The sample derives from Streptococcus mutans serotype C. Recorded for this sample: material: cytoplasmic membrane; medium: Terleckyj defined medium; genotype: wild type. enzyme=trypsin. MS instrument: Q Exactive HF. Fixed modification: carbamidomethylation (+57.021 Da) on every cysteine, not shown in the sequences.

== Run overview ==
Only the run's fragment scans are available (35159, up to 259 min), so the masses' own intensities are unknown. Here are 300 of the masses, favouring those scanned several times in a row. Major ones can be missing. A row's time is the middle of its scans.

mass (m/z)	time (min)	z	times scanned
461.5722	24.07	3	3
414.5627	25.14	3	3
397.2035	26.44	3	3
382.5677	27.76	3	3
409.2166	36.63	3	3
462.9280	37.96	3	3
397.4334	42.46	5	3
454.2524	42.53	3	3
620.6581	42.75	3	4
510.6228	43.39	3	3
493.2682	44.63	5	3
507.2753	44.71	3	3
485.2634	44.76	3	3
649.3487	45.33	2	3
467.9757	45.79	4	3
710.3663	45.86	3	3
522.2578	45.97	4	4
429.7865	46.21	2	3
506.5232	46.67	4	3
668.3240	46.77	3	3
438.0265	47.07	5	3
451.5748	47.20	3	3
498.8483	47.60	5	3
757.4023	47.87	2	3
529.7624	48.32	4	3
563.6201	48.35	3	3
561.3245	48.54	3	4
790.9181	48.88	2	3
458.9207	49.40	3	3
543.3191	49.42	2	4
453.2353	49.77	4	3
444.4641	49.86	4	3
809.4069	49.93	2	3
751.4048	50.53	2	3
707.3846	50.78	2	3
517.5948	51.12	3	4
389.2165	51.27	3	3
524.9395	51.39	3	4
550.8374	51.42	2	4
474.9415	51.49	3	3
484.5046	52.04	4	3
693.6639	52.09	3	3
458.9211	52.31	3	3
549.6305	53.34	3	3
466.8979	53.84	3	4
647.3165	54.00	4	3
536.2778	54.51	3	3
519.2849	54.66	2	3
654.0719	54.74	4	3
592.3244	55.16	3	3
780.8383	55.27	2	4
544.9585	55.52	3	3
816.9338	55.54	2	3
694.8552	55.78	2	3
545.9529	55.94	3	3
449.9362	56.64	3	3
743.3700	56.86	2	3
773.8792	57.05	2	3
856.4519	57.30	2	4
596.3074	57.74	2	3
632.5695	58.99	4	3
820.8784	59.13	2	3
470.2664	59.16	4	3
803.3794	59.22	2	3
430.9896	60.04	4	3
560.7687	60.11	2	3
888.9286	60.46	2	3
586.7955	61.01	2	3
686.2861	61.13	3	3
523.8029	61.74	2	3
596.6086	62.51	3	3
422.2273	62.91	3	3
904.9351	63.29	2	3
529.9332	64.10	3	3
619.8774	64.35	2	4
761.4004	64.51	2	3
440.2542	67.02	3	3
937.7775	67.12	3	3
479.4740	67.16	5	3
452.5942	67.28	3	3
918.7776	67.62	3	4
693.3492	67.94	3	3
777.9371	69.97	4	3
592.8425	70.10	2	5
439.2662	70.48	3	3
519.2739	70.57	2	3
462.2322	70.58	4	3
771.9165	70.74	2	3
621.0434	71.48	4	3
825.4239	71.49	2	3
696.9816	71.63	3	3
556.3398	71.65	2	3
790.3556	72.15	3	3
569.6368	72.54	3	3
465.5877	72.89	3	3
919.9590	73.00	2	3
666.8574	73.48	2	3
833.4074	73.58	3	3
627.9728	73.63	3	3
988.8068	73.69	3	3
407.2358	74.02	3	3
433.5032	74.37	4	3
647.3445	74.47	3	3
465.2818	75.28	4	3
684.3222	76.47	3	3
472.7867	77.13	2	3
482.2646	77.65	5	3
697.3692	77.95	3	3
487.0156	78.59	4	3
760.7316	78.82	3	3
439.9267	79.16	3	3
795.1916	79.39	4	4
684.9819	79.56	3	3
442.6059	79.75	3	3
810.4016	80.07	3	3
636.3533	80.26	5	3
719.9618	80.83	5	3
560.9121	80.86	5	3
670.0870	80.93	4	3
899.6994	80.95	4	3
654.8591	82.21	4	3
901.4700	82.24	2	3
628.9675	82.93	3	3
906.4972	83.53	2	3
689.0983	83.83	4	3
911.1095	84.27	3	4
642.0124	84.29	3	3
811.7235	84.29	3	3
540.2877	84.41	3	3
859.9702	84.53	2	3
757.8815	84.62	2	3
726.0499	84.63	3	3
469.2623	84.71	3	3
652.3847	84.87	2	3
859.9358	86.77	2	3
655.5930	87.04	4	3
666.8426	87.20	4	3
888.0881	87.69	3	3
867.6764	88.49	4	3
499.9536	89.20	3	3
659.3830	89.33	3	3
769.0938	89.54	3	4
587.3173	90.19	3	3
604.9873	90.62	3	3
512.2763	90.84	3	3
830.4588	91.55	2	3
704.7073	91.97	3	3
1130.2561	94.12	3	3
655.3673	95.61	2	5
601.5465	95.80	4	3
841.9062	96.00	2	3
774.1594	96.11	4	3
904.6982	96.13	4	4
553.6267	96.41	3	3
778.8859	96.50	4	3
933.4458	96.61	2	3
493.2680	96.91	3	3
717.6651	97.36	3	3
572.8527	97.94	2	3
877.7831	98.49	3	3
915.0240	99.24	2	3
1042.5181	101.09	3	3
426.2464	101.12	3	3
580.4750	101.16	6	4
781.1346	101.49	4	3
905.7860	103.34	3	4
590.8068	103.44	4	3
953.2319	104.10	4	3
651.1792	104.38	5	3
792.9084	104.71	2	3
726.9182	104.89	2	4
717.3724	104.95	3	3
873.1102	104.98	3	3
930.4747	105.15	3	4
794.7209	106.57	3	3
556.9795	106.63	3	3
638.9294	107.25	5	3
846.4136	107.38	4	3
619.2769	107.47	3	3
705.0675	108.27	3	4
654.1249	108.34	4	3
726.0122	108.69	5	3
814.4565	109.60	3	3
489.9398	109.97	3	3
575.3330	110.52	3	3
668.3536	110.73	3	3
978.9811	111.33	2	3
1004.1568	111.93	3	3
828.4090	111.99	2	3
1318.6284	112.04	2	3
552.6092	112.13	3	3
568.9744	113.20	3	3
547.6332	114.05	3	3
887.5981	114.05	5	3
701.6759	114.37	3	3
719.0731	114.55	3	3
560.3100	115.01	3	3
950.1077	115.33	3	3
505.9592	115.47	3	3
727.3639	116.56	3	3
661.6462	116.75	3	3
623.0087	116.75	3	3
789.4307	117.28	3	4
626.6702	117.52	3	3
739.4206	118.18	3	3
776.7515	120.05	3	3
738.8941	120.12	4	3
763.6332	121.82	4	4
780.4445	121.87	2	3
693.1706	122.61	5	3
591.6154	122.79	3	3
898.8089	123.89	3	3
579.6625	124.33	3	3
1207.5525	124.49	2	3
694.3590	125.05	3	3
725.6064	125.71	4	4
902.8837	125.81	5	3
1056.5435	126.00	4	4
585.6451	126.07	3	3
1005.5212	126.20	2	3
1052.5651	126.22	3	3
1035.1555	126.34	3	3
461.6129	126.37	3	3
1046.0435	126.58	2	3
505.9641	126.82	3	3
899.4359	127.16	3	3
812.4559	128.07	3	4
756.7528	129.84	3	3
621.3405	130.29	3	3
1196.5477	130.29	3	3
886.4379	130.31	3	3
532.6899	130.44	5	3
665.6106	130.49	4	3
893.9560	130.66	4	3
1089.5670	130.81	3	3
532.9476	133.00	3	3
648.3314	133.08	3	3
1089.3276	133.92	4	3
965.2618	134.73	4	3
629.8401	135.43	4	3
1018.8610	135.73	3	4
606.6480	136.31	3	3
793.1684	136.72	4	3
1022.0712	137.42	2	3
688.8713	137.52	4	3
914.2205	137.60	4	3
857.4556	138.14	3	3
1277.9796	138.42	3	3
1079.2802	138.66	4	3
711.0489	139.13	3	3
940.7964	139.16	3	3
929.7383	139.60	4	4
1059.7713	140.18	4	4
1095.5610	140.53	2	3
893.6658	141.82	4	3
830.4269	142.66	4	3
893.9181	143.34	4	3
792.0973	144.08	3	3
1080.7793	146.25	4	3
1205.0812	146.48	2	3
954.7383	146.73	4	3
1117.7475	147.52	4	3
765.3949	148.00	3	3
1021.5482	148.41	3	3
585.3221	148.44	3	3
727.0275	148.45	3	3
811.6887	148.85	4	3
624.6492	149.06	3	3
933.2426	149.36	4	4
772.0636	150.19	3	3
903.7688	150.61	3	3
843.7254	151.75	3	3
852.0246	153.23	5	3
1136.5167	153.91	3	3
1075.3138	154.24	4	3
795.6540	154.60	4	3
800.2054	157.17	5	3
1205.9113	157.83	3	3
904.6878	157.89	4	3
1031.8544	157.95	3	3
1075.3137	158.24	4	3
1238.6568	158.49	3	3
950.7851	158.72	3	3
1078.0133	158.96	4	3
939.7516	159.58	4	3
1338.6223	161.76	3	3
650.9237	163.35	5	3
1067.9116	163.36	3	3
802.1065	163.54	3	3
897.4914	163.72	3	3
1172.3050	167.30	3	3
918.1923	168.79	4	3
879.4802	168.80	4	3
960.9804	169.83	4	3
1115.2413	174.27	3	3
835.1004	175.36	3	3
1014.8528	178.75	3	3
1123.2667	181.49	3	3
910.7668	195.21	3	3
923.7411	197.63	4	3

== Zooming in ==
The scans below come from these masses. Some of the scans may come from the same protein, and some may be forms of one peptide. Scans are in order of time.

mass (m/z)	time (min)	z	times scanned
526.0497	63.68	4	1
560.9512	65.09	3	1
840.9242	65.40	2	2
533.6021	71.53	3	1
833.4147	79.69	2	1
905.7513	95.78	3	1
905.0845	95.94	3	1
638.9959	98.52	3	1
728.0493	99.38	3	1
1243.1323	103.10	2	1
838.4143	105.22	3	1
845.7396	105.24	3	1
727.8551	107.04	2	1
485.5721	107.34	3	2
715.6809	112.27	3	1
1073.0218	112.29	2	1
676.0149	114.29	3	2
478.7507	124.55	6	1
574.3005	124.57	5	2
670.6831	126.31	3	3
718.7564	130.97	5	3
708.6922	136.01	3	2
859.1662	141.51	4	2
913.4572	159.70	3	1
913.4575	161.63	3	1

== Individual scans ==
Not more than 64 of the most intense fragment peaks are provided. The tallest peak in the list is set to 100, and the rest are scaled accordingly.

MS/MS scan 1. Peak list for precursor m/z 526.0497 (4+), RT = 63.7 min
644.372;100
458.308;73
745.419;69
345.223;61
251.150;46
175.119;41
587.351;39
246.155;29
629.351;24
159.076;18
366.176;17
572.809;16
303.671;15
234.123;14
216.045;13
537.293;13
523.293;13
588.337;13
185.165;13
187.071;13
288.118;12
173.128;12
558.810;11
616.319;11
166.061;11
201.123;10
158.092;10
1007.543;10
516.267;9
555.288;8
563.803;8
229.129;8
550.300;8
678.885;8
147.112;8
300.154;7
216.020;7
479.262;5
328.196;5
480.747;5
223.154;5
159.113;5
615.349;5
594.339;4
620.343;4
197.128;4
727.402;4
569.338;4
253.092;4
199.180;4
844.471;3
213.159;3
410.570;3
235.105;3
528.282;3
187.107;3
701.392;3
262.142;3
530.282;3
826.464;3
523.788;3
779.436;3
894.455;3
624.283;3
Assignments: 158.092 -> y1-17, 159.076 -> internal TG, 173.128 -> internal SI-28, 175.119 -> y1, 185.165 -> internal IV-28, 187.071 -> internal GE, 201.123 -> internal SI, 213.159 -> internal IV, 223.154 -> a2, 229.129 -> y2-17, 246.155 -> y2, 251.150 -> b2, 253.092 -> internal HD, 288.118 -> internal TGE, 300.154 -> internal GEI, 328.196 -> y3-17, 345.223 -> y3, 366.176 -> b3, 458.308 -> y4, 479.262 -> b4, 480.747 -> b8^2, 528.282 -> b9-18^2, 537.293 -> b9^2, 569.338 -> y5-18, 587.351 -> y5, 616.319 -> b5, 620.343 -> b11-18^2, 629.351 -> b11^2, 644.372 -> y6, 678.885 -> b12^2, 745.419 -> y7
Likeliest peptide: LHDLHKESILAVTGEIVAR, secure

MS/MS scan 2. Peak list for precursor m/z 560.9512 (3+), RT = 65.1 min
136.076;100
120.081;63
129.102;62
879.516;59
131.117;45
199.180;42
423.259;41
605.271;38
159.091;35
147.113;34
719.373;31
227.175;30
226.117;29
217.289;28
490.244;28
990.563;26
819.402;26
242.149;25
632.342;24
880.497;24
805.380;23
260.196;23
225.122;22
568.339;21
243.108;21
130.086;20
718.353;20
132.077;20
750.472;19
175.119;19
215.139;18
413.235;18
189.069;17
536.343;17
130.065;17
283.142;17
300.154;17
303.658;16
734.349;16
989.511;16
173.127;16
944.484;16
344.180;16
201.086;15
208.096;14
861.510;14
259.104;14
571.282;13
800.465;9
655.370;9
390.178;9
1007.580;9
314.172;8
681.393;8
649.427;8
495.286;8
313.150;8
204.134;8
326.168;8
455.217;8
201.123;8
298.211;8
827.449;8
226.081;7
Assignments: 120.081 -> immonium F, 129.102 -> y1-18, 130.086 -> y1-17, 136.076 -> immonium Y, 147.113 -> y1, 226.081 -> b2-17, 243.108 -> b2, 260.196 -> y2, 313.150 -> internal PQS, 390.178 -> b3, 568.339 -> y5-64, 632.342 -> y5, 655.370 -> y6-64, 719.373 -> y6, 944.484 -> y8
Likeliest peptide: NQFYALPQSPQM[Oxidation]LK, secure
Likely co-fragmented peptide: LQETLIYLK [z=2] - 242.149 -> b2, 423.259 -> y3, 536.343 -> y4, 649.427 -> y5, 750.472 -> y6, 879.516 -> y7, 1007.580 -> y8

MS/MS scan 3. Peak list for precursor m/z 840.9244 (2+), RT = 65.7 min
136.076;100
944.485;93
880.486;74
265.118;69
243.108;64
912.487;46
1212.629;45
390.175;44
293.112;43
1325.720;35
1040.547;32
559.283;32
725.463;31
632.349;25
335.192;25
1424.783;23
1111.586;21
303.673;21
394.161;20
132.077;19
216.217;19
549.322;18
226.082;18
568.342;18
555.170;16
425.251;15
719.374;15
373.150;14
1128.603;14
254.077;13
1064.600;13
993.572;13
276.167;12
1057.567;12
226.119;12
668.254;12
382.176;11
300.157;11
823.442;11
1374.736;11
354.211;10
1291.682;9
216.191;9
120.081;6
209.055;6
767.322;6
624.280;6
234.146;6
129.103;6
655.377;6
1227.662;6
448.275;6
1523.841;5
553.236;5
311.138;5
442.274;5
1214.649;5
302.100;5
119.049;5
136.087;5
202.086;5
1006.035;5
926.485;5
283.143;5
The same neutral mass as scan 2, in a different charge state. Shared peaks include that scan's b2, b3, y5, y6 and y8.
Assignments: 120.081 -> immonium F, 129.103 -> y1-18, 136.076 -> immonium Y, 226.082 -> b2-17, 243.108 -> b2, 373.150 -> b3-17, 382.176 -> internal FYA, 390.175 -> b3, 553.236 -> b4, 568.342 -> y5-64, 624.280 -> b5, 632.349 -> y5, 655.377 -> y6-64, 719.374 -> y6, 880.486 -> y8-64, 926.485 -> y8-18, 944.485 -> y8, 993.572 -> y9-64, 1040.547 -> y9-17, 1057.567 -> y9, 1064.600 -> y10-64, 1111.586 -> y10-17, 1128.603 -> y10, 1227.662 -> y11-64, 1291.682 -> y11, 1374.736 -> y12-64
Likeliest peptide: NQFYALPQSPQM[Oxidation]LK, secure

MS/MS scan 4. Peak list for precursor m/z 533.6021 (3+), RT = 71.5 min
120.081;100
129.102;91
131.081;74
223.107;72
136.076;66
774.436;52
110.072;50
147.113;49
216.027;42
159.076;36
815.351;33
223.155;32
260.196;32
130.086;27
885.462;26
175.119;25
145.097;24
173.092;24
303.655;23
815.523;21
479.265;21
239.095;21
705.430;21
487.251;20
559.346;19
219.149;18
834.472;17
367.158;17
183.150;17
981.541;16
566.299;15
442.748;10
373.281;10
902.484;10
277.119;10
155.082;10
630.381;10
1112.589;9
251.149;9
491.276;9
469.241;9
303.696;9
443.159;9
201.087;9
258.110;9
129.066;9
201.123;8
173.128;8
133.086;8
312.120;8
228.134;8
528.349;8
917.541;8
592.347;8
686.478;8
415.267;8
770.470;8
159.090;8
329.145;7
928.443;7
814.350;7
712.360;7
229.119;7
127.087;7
Assignments: 120.081 -> immonium F, 129.102 -> y1-18, 130.086 -> y1-17, 131.081 -> a2, 147.113 -> y1, 159.076 -> b2, 329.145 -> internal AQE, 415.267 -> y4-64, 479.265 -> y4, 491.276 -> y8^2, 528.349 -> y5-64, 592.347 -> y5, 705.430 -> y6, 770.470 -> y7-64, 834.472 -> y7, 917.541 -> y8-64, 981.541 -> y8, 1112.589 -> y9
Likeliest peptide: SAQEAMFELLGM[Oxidation]KK, secure
Likely co-fragmented peptide: TAINSPIQGSAADILK [z=3] - 173.092 -> b2, 260.196 -> y2, 373.281 -> y3, 487.251 -> b5, 559.346 -> y5, 630.381 -> y6, 774.436 -> y8

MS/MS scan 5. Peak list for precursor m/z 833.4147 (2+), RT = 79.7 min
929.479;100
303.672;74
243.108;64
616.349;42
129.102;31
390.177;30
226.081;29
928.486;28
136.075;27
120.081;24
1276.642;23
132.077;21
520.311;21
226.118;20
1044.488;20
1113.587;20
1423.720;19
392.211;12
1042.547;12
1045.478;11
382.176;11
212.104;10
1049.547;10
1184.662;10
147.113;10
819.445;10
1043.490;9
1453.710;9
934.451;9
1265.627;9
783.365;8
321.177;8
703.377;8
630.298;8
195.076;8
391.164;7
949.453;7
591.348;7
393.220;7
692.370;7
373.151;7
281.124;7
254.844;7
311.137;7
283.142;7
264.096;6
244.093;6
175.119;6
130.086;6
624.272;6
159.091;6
Relative to scan 2, this peptide measures about 15.02 Da lighter. Shared peaks include that scan's b2, b3 and y1. Moved by the same mass: scan 2's y8 to 929.479.
Assignments: 120.081 -> immonium F, 129.102 -> y1-18, 130.086 -> y1-17, 136.075 -> immonium Y, 147.113 -> y1, 226.081 -> b2-17, 226.118 -> internal PQ, 243.108 -> b2, 283.142 -> internal FY-28, 311.137 -> internal FY, 373.151 -> b3-17, 382.176 -> internal FYA, 390.177 -> b3, 616.349 -> y5, 624.272 -> b5, 703.377 -> y6, 929.479 -> y8, 1042.547 -> y9, 1113.587 -> y10, 1276.642 -> y11, 1423.720 -> y12
Likeliest peptide: NQFYALPQ[Deamidated]SPQMLK, probable

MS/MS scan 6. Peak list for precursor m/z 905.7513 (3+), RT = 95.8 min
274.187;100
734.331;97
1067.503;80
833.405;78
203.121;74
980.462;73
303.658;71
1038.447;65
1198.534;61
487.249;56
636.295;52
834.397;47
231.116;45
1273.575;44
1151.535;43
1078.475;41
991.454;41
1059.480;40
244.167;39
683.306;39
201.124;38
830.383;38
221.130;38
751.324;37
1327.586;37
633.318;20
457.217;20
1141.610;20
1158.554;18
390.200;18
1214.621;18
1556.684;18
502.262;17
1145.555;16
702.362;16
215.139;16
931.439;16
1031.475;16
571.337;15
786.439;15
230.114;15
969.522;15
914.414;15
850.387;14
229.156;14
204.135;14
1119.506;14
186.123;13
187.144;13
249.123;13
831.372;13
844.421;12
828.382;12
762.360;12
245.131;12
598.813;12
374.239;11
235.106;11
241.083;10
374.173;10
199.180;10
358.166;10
Assignments: 274.187 -> y2, 374.173 -> internal PEF, 457.217 -> b4, 683.306 -> b6, 734.331 -> y6, 830.383 -> b7, 833.405 -> y7, 914.414 -> b8-17, 931.439 -> b8, 980.462 -> y8, 1059.480 -> b9, 1067.503 -> y9, 1158.554 -> b10, 1198.534 -> y10, 1273.575 -> b11, 1327.586 -> y11
Likeliest peptide: GDRQPEFTQVDLEMSFVSEEDVR with an M+2 precursor, secure

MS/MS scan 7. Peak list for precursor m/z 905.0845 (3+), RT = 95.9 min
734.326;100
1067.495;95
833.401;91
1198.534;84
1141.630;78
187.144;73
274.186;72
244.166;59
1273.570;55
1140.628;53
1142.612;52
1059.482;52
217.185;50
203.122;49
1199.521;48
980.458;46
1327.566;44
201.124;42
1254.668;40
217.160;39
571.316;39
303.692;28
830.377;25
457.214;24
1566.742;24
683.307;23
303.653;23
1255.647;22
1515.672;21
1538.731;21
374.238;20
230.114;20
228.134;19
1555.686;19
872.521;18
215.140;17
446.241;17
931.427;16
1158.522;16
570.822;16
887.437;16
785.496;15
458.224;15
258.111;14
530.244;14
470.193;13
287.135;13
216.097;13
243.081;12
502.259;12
Assignments: 228.134 -> internal QV, 230.114 -> internal TQ, 274.186 -> y2, 457.214 -> b4, 530.244 -> b9^2, 683.307 -> b6, 734.326 -> y6, 830.377 -> b7, 833.401 -> y7, 931.427 -> b8, 980.458 -> y8, 1059.482 -> b9, 1067.495 -> y9, 1198.534 -> y10, 1273.570 -> b11, 1327.566 -> y11, 1555.686 -> y13
Likeliest peptide: GDRQPEFTQVDLEMSFVSEEDVR, secure

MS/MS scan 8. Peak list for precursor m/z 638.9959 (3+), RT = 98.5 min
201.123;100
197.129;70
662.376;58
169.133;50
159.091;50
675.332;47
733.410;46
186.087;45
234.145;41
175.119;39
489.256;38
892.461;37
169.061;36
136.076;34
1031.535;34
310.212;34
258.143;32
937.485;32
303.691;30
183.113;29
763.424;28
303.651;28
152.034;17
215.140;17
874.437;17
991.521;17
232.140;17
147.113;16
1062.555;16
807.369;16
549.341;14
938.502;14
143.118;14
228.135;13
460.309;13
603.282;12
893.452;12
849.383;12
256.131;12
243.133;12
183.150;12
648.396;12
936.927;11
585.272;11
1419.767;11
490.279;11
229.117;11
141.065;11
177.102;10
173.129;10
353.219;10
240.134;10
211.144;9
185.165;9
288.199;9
Assignments: 147.113 -> y1, 258.143 -> y2-18, 490.279 -> y4, 585.272 -> b5-18, 603.282 -> b5, 662.376 -> y6, 733.410 -> y7, 807.369 -> b7, 893.452 -> y17^2, 937.485 -> y9, 991.521 -> y10-17
Likeliest peptide: QLVM[Oxidation]DFGVAGFATATIEK with an M+1 precursor, probable

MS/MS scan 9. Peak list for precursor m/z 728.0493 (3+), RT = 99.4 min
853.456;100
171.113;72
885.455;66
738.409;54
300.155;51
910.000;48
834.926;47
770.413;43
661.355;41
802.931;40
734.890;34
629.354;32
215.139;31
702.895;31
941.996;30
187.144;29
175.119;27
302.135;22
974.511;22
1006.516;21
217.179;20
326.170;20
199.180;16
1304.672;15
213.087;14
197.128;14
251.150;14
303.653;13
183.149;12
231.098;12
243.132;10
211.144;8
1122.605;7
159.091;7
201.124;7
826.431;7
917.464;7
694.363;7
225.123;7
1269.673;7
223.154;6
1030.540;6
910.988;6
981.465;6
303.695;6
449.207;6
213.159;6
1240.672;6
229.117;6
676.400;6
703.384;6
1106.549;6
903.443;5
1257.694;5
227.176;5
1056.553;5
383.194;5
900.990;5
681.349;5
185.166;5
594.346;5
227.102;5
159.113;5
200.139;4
Assignments: 171.113 -> b2, 175.119 -> y1, 300.155 -> b3, 302.135 -> internal TEA, 629.354 -> y11-64^2, 661.355 -> y11^2, 702.895 -> y12-64^2, 734.890 -> y12^2, 738.409 -> y13-64^2, 770.413 -> y13^2, 802.931 -> y14-64^2, 834.926 -> y14^2, 853.456 -> y15-64^2, 885.455 -> y15^2, 910.000 -> y16-64^2, 941.996 -> y16^2, 974.511 -> y17-64^2, 981.465 -> y8-17, 1006.516 -> y17^2, 1304.672 -> y11-17
Likeliest peptide: GIELTEAFPIISYAQAM[Oxidation]RR, probable

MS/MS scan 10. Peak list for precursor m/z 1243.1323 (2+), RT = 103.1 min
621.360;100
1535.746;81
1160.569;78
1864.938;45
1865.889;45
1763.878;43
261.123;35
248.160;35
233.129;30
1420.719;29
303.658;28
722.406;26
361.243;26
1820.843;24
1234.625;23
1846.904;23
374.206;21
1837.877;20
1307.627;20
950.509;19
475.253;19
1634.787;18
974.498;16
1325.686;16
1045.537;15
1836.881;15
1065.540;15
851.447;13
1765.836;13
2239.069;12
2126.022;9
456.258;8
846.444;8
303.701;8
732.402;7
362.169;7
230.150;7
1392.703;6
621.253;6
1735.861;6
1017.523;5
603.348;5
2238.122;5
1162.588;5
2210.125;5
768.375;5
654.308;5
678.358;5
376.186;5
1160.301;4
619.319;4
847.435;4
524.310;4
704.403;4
Assignments: 230.150 -> y2-18, 233.129 -> internal PY-28, 248.160 -> y2, 261.123 -> internal PY, 361.243 -> y3, 362.169 -> internal TPY, 374.206 -> internal PYL, 376.186 -> internal DFI, 456.258 -> b4, 475.253 -> internal FIDV, 524.310 -> y4, 603.348 -> y5-18, 619.319 -> b5, 621.360 -> y5, 704.403 -> y6-18, 722.406 -> y6, 732.402 -> b6, 768.375 -> b13^2, 846.444 -> b7, 851.447 -> y7, 950.509 -> y8, 974.498 -> b8, 1045.537 -> b9, 1065.540 -> y9, 1160.569 -> b10, 1234.625 -> parent-17^2, 1307.627 -> b11, 1325.686 -> y11, 1420.719 -> b12, 1535.746 -> b13, 1634.787 -> b14, 1735.861 -> y15-18, 1763.878 -> b15, 1846.904 -> b16-18, 2238.122 -> b19
Likeliest peptide: AIRDYLNQADFIDVETPYLTK, secure

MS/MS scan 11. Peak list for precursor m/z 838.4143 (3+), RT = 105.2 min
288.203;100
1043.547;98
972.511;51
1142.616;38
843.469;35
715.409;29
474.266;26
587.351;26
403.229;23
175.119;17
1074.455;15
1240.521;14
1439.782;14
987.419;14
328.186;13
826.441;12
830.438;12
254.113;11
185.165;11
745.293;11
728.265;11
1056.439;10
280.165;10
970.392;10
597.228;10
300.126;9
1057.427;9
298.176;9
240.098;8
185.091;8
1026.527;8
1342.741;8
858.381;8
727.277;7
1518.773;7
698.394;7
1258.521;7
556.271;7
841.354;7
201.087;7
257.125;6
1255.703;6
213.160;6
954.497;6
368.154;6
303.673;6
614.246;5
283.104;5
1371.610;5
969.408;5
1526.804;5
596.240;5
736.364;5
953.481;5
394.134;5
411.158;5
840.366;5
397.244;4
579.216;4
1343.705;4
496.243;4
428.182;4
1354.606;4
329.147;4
Assignments: 175.119 -> y1, 185.091 -> internal SP, 185.165 -> internal LV-28, 201.087 -> internal AE, 213.160 -> internal LV, 257.125 -> internal QQ, 280.165 -> internal PSL-18, 283.104 -> b3-17, 288.203 -> y2, 298.176 -> internal PSL, 300.126 -> b3, 329.147 -> internal AEQ, 397.244 -> internal PSLV, 403.229 -> y3, 411.158 -> b5-17, 474.266 -> y4, 587.351 -> y5, 596.240 -> b7-18, 597.228 -> b7-17, 614.246 -> b7, 715.409 -> y6, 727.277 -> b8-18, 728.265 -> b8-17, 745.293 -> b8, 826.441 -> y7-17, 840.366 -> b9-18, 841.354 -> b9-17, 843.469 -> y7, 858.381 -> b9, 954.497 -> y8-18, 969.408 -> b10-18, 970.392 -> b10-17, 972.511 -> y8, 987.419 -> b10, 1026.527 -> y9-17, 1043.547 -> y9, 1056.439 -> b11-18, 1057.427 -> b11-17, 1074.455 -> b11, 1142.616 -> y10, 1240.521 -> b13-18, 1255.703 -> y11, 1342.741 -> y12, 1371.610 -> b14, 1439.782 -> y13, 1526.804 -> y14
Likeliest peptide: NGQGADAMLESPSLVAEQQLADLR, secure

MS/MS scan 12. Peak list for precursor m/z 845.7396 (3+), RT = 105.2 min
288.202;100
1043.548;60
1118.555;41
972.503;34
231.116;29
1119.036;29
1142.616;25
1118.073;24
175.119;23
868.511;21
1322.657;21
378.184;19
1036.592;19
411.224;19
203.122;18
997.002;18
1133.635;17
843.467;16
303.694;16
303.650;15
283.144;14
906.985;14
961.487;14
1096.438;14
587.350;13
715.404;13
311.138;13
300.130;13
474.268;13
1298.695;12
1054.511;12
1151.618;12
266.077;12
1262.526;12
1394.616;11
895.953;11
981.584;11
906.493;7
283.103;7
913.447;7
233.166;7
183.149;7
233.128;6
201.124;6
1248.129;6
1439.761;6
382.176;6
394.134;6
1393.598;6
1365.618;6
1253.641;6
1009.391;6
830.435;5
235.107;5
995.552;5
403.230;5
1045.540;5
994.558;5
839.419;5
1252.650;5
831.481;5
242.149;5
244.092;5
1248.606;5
Compared with scan 11, the neutral mass is about 21.98 Da heavier. Recurring here: scan 11's y4, y5, y6, y7, y8, y9, y10 and y13. Shifted by that mass: that scan's b10 to 1009.391, b11 to 1096.438, b14 to 1393.598.
Assignments: 175.119 -> y1, 201.124 -> internal SL, 242.149 -> internal QL, 244.092 -> internal GAD, 283.103 -> b3-17, 288.202 -> y2, 300.130 -> b3, 403.230 -> y3, 474.268 -> y4, 587.350 -> y5, 715.404 -> y6, 839.419 -> y15^2, 843.467 -> y7, 895.953 -> y16^2, 961.487 -> y17^2, 972.503 -> y8, 997.002 -> y18^2, 1009.391 -> b10, 1043.548 -> y9, 1054.511 -> y19^2, 1096.438 -> b11, 1118.555 -> y21^2, 1142.616 -> y10, 1262.526 -> b13-18, 1393.598 -> b14, 1439.761 -> y13
Likeliest peptide: NGQGADAMLESPSLVAEQQLADLR + a sodium ion in place of a proton (+21.982 Da) (site open), probable

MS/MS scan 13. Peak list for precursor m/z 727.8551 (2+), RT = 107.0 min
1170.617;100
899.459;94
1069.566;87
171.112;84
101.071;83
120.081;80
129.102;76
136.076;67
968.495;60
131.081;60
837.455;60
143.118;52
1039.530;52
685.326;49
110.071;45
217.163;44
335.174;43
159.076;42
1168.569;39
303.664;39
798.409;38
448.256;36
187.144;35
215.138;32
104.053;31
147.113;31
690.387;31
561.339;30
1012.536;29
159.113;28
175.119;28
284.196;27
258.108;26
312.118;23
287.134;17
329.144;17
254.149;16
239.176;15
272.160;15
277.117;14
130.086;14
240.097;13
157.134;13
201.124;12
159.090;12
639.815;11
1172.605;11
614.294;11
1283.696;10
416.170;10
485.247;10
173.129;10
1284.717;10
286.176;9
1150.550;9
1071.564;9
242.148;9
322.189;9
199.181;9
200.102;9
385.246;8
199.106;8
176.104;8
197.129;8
Compared with scan 4, the neutral mass is about 144.09 Da lighter. Shared peaks include that scan's b2 and y1. Shifted by that mass: scan 4's y4 to 335.174 (y3 here), y5 to 448.256 (y4 here), y6 to 561.339 (y5 here), y7 to 690.387 (y6 here), y8 to 837.455 (y7 here).
Assignments: 101.071 -> immonium Q, 104.053 -> immonium M, 120.081 -> immonium F, 129.102 -> y1-18, 130.086 -> y1-17, 131.081 -> a2, 147.113 -> y1, 159.076 -> b2, 284.196 -> internal LLG, 287.134 -> b3, 329.144 -> internal AQE, 335.174 -> y3, 416.170 -> b4, 448.256 -> y4, 561.339 -> y5, 639.815 -> y11-18^2, 690.387 -> y6, 837.455 -> y7, 968.495 -> y8, 1039.530 -> y9, 1150.550 -> y10-18, 1168.569 -> y10
Likeliest peptide: SAQEAMFELLGMK, secure

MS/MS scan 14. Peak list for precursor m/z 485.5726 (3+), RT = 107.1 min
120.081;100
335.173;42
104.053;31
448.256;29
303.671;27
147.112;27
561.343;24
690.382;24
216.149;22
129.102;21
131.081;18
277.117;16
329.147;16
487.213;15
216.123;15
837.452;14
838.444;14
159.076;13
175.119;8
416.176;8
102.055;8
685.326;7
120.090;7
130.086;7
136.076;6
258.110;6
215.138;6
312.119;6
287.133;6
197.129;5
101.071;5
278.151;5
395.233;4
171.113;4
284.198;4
Same neutral mass as scan 13, at another charge and at about the same time. Recurring here: that scan's b3, b4, y1, y3, y4, y5, y6 and y7.
Assignments: 101.071 -> immonium Q, 102.055 -> immonium E, 104.053 -> immonium M, 120.081 -> immonium F, 129.102 -> y1-18, 130.086 -> y1-17, 131.081 -> a2, 147.112 -> y1, 159.076 -> b2, 171.113 -> internal LG, 258.110 -> internal QE, 277.117 -> internal FE, 278.151 -> y2, 284.198 -> internal LLG, 287.133 -> b3, 329.147 -> internal AQE, 335.173 -> y3, 416.176 -> b4, 448.256 -> y4, 487.213 -> b5, 561.343 -> y5, 690.382 -> y6, 837.452 -> y7
Likeliest peptide: SAQEAMFELLGMK, secure

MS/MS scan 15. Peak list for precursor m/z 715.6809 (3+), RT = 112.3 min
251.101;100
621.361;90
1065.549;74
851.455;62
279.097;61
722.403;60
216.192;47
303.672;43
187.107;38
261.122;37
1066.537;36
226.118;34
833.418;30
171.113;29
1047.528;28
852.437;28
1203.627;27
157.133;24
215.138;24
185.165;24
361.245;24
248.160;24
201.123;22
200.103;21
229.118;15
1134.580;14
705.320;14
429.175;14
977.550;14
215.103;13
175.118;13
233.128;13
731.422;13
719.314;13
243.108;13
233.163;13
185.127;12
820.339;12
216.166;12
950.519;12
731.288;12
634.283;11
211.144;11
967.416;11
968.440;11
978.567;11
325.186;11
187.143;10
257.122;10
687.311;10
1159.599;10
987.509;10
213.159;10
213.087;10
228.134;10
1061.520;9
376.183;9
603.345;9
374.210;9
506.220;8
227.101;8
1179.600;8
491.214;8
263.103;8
Compared with scan 10, the neutral mass is about 340.23 Da lighter. Recurring here: that scan's y2, y3, y5, y6, y7, y8 and y9. Shifted by that mass: that scan's b5 to 279.097 (b2 here), b7 to 506.220 (b4 here), b8 to 634.283 (b5 here), b9 to 705.320 (b6 here), b10 to 820.339 (b7 here).
Assignments: 187.107 -> internal DV-28, 187.143 -> internal LT-28, 200.103 -> internal QA, 201.123 -> internal ID-28, 215.103 -> internal DV, 215.138 -> internal LT, 228.134 -> internal LN, 229.118 -> internal ID, 233.128 -> internal PY-28, 243.108 -> internal NQ, 248.160 -> y2, 251.101 -> a2, 261.122 -> internal PY, 263.103 -> internal DF, 279.097 -> b2, 361.245 -> y3, 374.210 -> internal PYL, 429.175 -> internal NQAD, 491.214 -> internal DFID, 506.220 -> b4, 603.345 -> y5-18, 621.361 -> y5, 634.283 -> b5, 687.311 -> b6-18, 705.320 -> b6, 722.403 -> y6, 820.339 -> b7, 851.455 -> y7, 950.519 -> y8, 967.416 -> b8, 1047.528 -> y9-18, 1065.549 -> y9
Likeliest peptide: DYLNQADFIDVETPYLTK, secure

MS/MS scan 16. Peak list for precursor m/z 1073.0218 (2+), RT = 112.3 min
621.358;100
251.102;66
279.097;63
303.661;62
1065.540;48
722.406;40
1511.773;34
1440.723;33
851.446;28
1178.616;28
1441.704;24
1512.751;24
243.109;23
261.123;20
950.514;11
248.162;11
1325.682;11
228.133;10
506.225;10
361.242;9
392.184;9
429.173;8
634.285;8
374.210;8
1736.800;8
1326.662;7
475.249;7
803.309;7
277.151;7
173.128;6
Same neutral mass as scan 15, in a different charge state and at about the same time. Recurring here: scan 15's b5, y2, y3, y5, y6, y7, y8 and y9.
Assignments: 228.133 -> internal LN, 243.109 -> internal NQ, 248.162 -> y2, 251.102 -> a2, 261.123 -> internal PY, 279.097 -> b2, 361.242 -> y3, 392.184 -> b3, 429.173 -> internal NQAD, 506.225 -> b4, 621.358 -> y5, 634.285 -> b5, 722.406 -> y6, 803.309 -> b7-17, 851.446 -> y7, 950.514 -> y8, 1065.540 -> y9, 1178.616 -> y10, 1325.682 -> y11, 1440.723 -> y12, 1511.773 -> y13
Likeliest peptide: DYLNQADFIDVETPYLTK, secure

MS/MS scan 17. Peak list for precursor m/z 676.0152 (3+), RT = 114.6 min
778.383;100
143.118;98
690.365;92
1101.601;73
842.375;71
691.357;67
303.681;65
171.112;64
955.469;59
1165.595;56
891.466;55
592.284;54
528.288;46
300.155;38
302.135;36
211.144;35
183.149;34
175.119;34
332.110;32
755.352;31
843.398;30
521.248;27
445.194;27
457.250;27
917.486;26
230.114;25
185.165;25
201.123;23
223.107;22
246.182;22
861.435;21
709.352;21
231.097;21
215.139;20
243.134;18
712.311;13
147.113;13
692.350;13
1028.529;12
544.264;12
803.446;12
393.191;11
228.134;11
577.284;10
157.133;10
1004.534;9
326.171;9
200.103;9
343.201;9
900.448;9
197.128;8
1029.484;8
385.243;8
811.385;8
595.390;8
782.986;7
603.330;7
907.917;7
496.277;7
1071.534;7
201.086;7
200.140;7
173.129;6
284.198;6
Relative to scan 9, this peptide measures about 156.10 Da lighter. Recurring here: that scan's b2, b3 and y1. Shifted by that mass, divided by the ion's charge: that scan's y13^2 to 692.350 (y12^2 here).
Assignments: 143.118 -> a2, 171.112 -> b2, 175.119 -> y1, 300.155 -> b3, 302.135 -> internal TEA, 393.191 -> y3, 457.250 -> y4-64, 496.277 -> b5-18, 521.248 -> y4, 528.288 -> y5-64, 592.284 -> y5, 692.350 -> y12^2, 755.352 -> y6, 778.383 -> y7-64, 842.375 -> y7, 861.435 -> b8, 891.466 -> y8-64, 955.469 -> y8, 1101.601 -> y10-64, 1165.595 -> y10
Likeliest peptide: GIELTEAFPIISYAQAM[Oxidation]R, secure

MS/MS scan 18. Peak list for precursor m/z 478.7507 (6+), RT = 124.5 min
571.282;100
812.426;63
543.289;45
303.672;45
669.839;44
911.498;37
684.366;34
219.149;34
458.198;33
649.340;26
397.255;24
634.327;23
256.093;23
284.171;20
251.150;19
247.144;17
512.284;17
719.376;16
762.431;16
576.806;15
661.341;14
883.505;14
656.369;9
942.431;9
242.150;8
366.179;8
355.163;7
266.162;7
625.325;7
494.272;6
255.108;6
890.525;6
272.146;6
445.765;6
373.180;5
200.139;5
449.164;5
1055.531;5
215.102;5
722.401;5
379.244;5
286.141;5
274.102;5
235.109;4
Assignments: 215.102 -> internal VD, 219.149 -> internal VF-28, 242.150 -> internal LQ, 247.144 -> internal VF, 251.150 -> internal LH, 255.108 -> b2-17, 256.093 -> internal DSA-18, 266.162 -> y2-18, 274.102 -> internal DSA, 284.171 -> y2, 286.141 -> b5^2, 366.179 -> internal LHD, 373.180 -> a3, 379.244 -> y3-18, 397.255 -> y3, 445.765 -> y7^2, 449.164 -> internal ADFD, 458.198 -> b4, 494.272 -> y4-18, 512.284 -> y4, 543.289 -> a5, 571.282 -> b5, 576.806 -> y9^2, 625.325 -> y10-18^2, 634.327 -> y10^2, 649.340 -> y5, 656.369 -> a6, 661.341 -> y11-17^2, 669.839 -> y11^2, 684.366 -> b6, 719.376 -> y12^2, 762.431 -> y6, 812.426 -> b7, 890.525 -> y7, 911.498 -> b8
Likeliest peptide: DREGLLQVFVDSAVADFDKLHDLHK, secure

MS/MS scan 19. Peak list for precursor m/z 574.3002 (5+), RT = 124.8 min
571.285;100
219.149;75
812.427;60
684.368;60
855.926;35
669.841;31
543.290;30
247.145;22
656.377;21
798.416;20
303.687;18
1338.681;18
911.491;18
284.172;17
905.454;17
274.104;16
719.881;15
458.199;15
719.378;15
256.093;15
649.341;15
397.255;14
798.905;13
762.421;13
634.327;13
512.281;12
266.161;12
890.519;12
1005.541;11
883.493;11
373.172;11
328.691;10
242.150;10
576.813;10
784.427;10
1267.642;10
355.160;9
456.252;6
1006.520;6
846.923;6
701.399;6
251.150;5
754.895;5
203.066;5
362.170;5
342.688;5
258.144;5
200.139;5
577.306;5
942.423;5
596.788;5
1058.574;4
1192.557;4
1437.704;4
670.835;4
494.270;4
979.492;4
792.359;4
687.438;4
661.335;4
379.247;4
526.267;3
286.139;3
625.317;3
Same neutral mass as scan 18, in a different charge state and at about the same time. The peaks in common include that scan's y4, y5, y6, y7, y9^2, y10^2, y11^2 and y12^2.
Assignments: 203.066 -> internal DS, 219.149 -> internal VF-28, 242.150 -> internal LQ, 247.145 -> internal VF, 251.150 -> internal LH, 256.093 -> internal DSA-18, 258.144 -> internal SAV, 266.161 -> y2-18, 274.104 -> internal DSA, 284.172 -> y2, 286.139 -> internal VAD, 342.688 -> b6^2, 362.170 -> internal FVD, 373.172 -> internal VDSA, 379.247 -> y3-18, 397.255 -> y3, 456.252 -> b8^2, 458.199 -> b4, 494.270 -> y4-18, 512.281 -> y4, 543.290 -> a5, 571.285 -> b5, 576.813 -> y9^2, 625.317 -> y10-18^2, 634.327 -> y10^2, 649.341 -> y5, 656.377 -> a6, 661.335 -> y11-17^2, 669.841 -> y11^2, 684.368 -> b6, 719.378 -> y12^2, 719.881 -> y12^2 iso1, 754.895 -> y13^2, 762.421 -> y6, 784.427 -> a7, 798.416 -> y14^2, 812.427 -> b7, 846.923 -> y15-18^2, 855.926 -> y15^2, 883.493 -> a8, 890.519 -> y7, 905.454 -> y16^2, 911.491 -> b8, 1005.541 -> y8, 1267.642 -> y10, 1338.681 -> y11
Likeliest peptide: DREGLLQVFVDSAVADFDKLHDLHK, secure

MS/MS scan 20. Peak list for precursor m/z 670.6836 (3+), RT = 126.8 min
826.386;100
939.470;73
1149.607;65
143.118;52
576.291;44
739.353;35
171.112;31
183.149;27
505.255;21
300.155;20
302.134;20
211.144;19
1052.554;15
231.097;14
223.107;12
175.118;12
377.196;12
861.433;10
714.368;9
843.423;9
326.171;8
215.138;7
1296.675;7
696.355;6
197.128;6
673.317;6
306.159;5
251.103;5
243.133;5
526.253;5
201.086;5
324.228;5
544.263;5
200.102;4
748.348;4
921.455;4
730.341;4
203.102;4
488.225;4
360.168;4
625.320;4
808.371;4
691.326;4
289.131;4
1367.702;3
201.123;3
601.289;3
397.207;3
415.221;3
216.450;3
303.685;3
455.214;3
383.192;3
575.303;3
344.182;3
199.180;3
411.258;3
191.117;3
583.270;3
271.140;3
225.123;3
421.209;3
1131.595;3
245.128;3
Relative to scan 17, the neutral mass is about 15.99 Da lighter. The peaks in common include that scan's b2, b3, b8 and y1. Moved by the same mass: scan 17's y3 to 377.196, y4 to 505.255, y5 to 576.291, y6 to 739.353, y7 to 826.386.
Assignments: 143.118 -> a2, 171.112 -> b2, 175.118 -> y1, 183.149 -> internal PI-28, 197.128 -> internal LT-18, 200.102 -> internal AQ, 201.086 -> internal EA, 201.123 -> internal IS, 203.102 -> internal TE-28, 211.144 -> internal PI, 215.138 -> internal LT, 223.107 -> internal SY-28, 225.123 -> internal IE-18, 231.097 -> internal TE, 243.133 -> internal IE, 245.128 -> internal FP, 251.103 -> internal SY, 271.140 -> internal AQA, 289.131 -> y2-17, 300.155 -> b3, 302.134 -> internal TEA, 306.159 -> y2, 324.228 -> internal PII, 326.171 -> internal ELT-18, 344.182 -> internal ELT, 360.168 -> y3-17, 377.196 -> y3, 411.258 -> internal PIIS, 415.221 -> internal LTEA, 488.225 -> y4-17, 505.255 -> y4, 575.303 -> y10^2, 576.291 -> y5, 625.320 -> b6-18, 696.355 -> b7-18, 714.368 -> b7, 739.353 -> y6, 808.371 -> y7-18, 826.386 -> y7, 843.423 -> b8-18, 861.433 -> b8, 921.455 -> y8-18, 939.470 -> y8, 1052.554 -> y9, 1131.595 -> y10-18, 1149.607 -> y10, 1296.675 -> y11, 1367.702 -> y12
Likeliest peptide: GIELTEAFPIISYAQAMR, secure

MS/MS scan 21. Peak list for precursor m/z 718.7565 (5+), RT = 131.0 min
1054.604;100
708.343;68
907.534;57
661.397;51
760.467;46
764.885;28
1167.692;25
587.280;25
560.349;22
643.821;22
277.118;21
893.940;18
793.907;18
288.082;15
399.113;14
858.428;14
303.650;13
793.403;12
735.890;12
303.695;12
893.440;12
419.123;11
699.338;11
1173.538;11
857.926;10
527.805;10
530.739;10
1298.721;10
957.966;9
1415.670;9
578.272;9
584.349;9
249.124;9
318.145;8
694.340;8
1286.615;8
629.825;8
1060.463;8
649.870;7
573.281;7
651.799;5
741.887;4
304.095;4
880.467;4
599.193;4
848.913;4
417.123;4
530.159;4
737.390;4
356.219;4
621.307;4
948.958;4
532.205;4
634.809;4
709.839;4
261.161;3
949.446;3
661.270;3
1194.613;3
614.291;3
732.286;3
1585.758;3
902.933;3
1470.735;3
Assignments: 249.124 -> internal TF, 261.161 -> internal LF, 277.118 -> internal FE, 288.082 -> internal DGD, 304.095 -> internal GDM, 318.145 -> b3-18, 356.219 -> internal ELL, 417.123 -> internal EDGD, 419.123 -> internal DGDM, 527.805 -> y9^2, 530.739 -> b9^2, 560.349 -> y5, 578.272 -> b10-18^2, 584.349 -> y10^2, 587.280 -> b10^2, 634.809 -> b11-18^2, 643.821 -> b11^2, 649.870 -> y11^2, 661.397 -> y6, 699.338 -> b12-18^2, 708.343 -> b12^2, 735.890 -> y13^2, 760.467 -> y7, 764.885 -> b13^2, 793.403 -> y14^2, 793.907 -> y14^2 iso1, 848.913 -> y15-18^2, 857.926 -> y15^2, 858.428 -> y15^2 iso1, 893.440 -> y16^2, 893.940 -> b15-18^2, 902.933 -> b15^2, 907.534 -> y8, 948.958 -> y17-18^2, 949.446 -> y17-17^2, 957.966 -> y17^2, 1054.604 -> y9, 1060.463 -> b9, 1167.692 -> y10, 1173.538 -> b10, 1298.721 -> y11, 1415.670 -> b12
Likeliest peptide: STFKDHNTELLELFEAEDGDMIFFVTGSLKR, secure

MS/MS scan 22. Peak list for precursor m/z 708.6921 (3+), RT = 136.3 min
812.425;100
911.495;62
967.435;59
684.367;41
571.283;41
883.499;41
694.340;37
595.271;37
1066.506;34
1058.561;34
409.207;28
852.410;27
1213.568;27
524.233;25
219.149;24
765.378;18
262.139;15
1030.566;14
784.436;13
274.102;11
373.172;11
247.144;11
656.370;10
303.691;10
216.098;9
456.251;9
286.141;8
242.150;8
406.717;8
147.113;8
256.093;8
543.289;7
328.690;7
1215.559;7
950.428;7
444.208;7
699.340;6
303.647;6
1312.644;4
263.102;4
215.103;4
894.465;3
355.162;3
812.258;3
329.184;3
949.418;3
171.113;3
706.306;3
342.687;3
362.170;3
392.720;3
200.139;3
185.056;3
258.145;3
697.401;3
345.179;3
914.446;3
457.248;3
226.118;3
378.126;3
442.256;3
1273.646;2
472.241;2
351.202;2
Compared with scan 18, this peptide measures about 743.41 Da lighter. The peaks in common include that scan's b5, b5^2, b6, b7 and b8. Moved by the same mass: scan 18's y7 to 147.113 (y1 here).
Assignments: 147.113 -> y1, 171.113 -> internal GL, 215.103 -> internal VD, 219.149 -> internal VF-28, 242.150 -> internal LQ, 247.144 -> internal VF, 256.093 -> internal DSA-18, 258.145 -> internal SAV, 262.139 -> y2, 263.102 -> internal DF, 274.102 -> internal DSA, 286.141 -> b5^2, 329.184 -> internal SAVA, 342.687 -> b6^2, 362.170 -> internal FVD, 373.172 -> internal VDSA, 378.126 -> internal DFD, 406.717 -> b7^2, 409.207 -> y3, 456.251 -> b8^2, 524.233 -> y4, 543.289 -> a5, 571.283 -> b5, 595.271 -> y5, 656.370 -> a6, 684.367 -> b6, 694.340 -> y6, 765.378 -> y7, 812.425 -> b7, 852.410 -> y8, 883.499 -> a8, 894.465 -> b8-17, 911.495 -> b8, 949.418 -> y9-18, 967.435 -> y9, 1030.566 -> a9, 1058.561 -> b9, 1066.506 -> y10, 1213.568 -> y11, 1312.644 -> y12
Likeliest peptide: DREGLLQVFVDSAVADFDK, secure

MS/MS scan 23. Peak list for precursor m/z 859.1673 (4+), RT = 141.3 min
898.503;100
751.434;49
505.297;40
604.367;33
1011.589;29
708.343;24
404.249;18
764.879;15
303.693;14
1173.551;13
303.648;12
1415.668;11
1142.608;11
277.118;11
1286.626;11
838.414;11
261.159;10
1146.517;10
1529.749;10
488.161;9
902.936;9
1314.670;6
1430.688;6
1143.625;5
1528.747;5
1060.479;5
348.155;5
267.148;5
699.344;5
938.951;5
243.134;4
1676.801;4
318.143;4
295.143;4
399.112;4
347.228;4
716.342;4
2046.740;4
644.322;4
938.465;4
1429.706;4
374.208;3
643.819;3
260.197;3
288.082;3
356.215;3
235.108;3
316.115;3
Against scan 21, the neutral mass is about 156.11 Da lighter. Shared peaks include scan 21's b9, b10, b11^2, b12, b12^2, b13^2 and b15^2. Moved by the same mass: scan 21's y5 to 404.249 (y4 here), y6 to 505.297 (y5 here), y7 to 604.367 (y6 here), y8 to 751.434 (y7 here), y9 to 898.503 (y8 here).
Assignments: 243.134 -> internal EL, 260.197 -> y2, 261.159 -> internal LF, 267.148 -> internal FF-28, 277.118 -> internal FE, 288.082 -> internal DGD, 295.143 -> internal FF, 316.115 -> internal AED, 318.143 -> b3-18, 347.228 -> y3, 348.155 -> internal FEA, 356.215 -> internal ELL, 404.249 -> y4, 505.297 -> y5, 604.367 -> y6, 643.819 -> b11^2, 644.322 -> b11^2 iso1, 699.344 -> b12-18^2, 708.343 -> b12^2, 716.342 -> b6, 751.434 -> y7, 764.879 -> b13^2, 838.414 -> b14^2, 898.503 -> y8, 902.936 -> b15^2, 938.465 -> b16^2, 1011.589 -> y9, 1060.479 -> b9, 1142.608 -> y10, 1146.517 -> b20^2, 1173.551 -> b10, 1286.626 -> b11, 1314.670 -> y12, 1415.668 -> b12, 1429.706 -> y13, 1528.747 -> b13
Likeliest peptide: STFKDHNTELLELFEAEDGDMIFFVTGSLK, secure

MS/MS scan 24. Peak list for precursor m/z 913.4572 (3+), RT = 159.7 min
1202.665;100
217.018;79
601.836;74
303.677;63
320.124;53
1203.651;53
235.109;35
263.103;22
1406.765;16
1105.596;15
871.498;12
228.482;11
Assignments: 235.109 -> a2, 263.103 -> b2, 320.124 -> b3, 601.836 -> y12^2, 871.498 -> y9, 1202.665 -> y12, 1406.765 -> y14
Likeliest peptide: DFGFFLEALEYGFPPHGGLALGLDR, probable

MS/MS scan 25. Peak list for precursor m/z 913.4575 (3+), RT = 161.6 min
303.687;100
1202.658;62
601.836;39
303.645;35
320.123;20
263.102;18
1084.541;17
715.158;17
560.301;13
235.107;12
The same precursor as scan 24, but 2 min later. Recurring here: that scan's b2, b3, y12 and y12^2.
Assignments: 235.107 -> a2, 263.102 -> b2, 320.123 -> b3, 601.836 -> y12^2, 1202.658 -> y12
Likeliest peptide: DFGFFLEALEYGFPPHGGLALGLDR, uncertain

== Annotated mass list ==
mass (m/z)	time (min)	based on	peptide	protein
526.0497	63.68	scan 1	LHDLHKESILAVTGEIVAR	aspS1
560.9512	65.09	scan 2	NQFYALPQSPQM[Oxidation]LK	aspS1
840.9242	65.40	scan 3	NQFYALPQSPQM[Oxidation]LK	aspS1
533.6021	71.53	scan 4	SAQEAMFELLGM[Oxidation]KK	aspS1
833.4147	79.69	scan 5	NQFYALPQ[Deamidated]SPQMLK	aspS1
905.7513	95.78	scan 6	GDRQPEFTQVDLEMSFVSEEDVR with an M+2 precursor	aspS1
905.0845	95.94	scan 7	GDRQPEFTQVDLEMSFVSEEDVR	aspS1
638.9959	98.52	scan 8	QLVM[Oxidation]DFGVAGFATATIEK with an M+1 precursor	aspS1
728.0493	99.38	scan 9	GIELTEAFPIISYAQAM[Oxidation]RR	aspS1
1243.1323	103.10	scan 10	AIRDYLNQADFIDVETPYLTK	aspS1
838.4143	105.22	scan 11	NGQGADAMLESPSLVAEQQLADLR	a variant or close relative of aspS1
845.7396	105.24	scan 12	NGQGADAMLESPSLVAEQQLADLR + a sodium ion in place of a proton (+21.982 Da) (site open)	a variant or close relative of aspS1
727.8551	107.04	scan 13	SAQEAMFELLGMK	aspS1
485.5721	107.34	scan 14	SAQEAMFELLGMK	aspS1
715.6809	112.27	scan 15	DYLNQADFIDVETPYLTK	aspS1
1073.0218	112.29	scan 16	DYLNQADFIDVETPYLTK	aspS1
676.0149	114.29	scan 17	GIELTEAFPIISYAQAM[Oxidation]R	aspS1
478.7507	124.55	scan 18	DREGLLQVFVDSAVADFDKLHDLHK	aspS1
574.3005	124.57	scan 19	DREGLLQVFVDSAVADFDKLHDLHK	aspS1
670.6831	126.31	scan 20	GIELTEAFPIISYAQAMR	aspS1
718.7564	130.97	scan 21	STFKDHNTELLELFEAEDGDMIFFVTGSLKR	aspS1
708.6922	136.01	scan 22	DREGLLQVFVDSAVADFDK	aspS1
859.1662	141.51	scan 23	STFKDHNTELLELFEAEDGDMIFFVTGSLK	aspS1
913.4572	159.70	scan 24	DFGFFLEALEYGFPPHGGLALGLDR	aspS1
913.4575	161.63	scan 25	DFGFFLEALEYGFPPHGGLALGLDR (uncertain)	aspS1, if the peptide is right

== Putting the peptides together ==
- Scans 1, 2, 3, 4, 5, 6, 7, 8, 9, 10, 11, 12, 13, 14, 15, 16, 17, 18, 19, 20, 21, 22, 23 and 24: 16 peptides of Aspartate--tRNA(Asp/Asn) ligase (aspS1, Q8DSG3) or of its close relatives. Scan 25 may belong here too.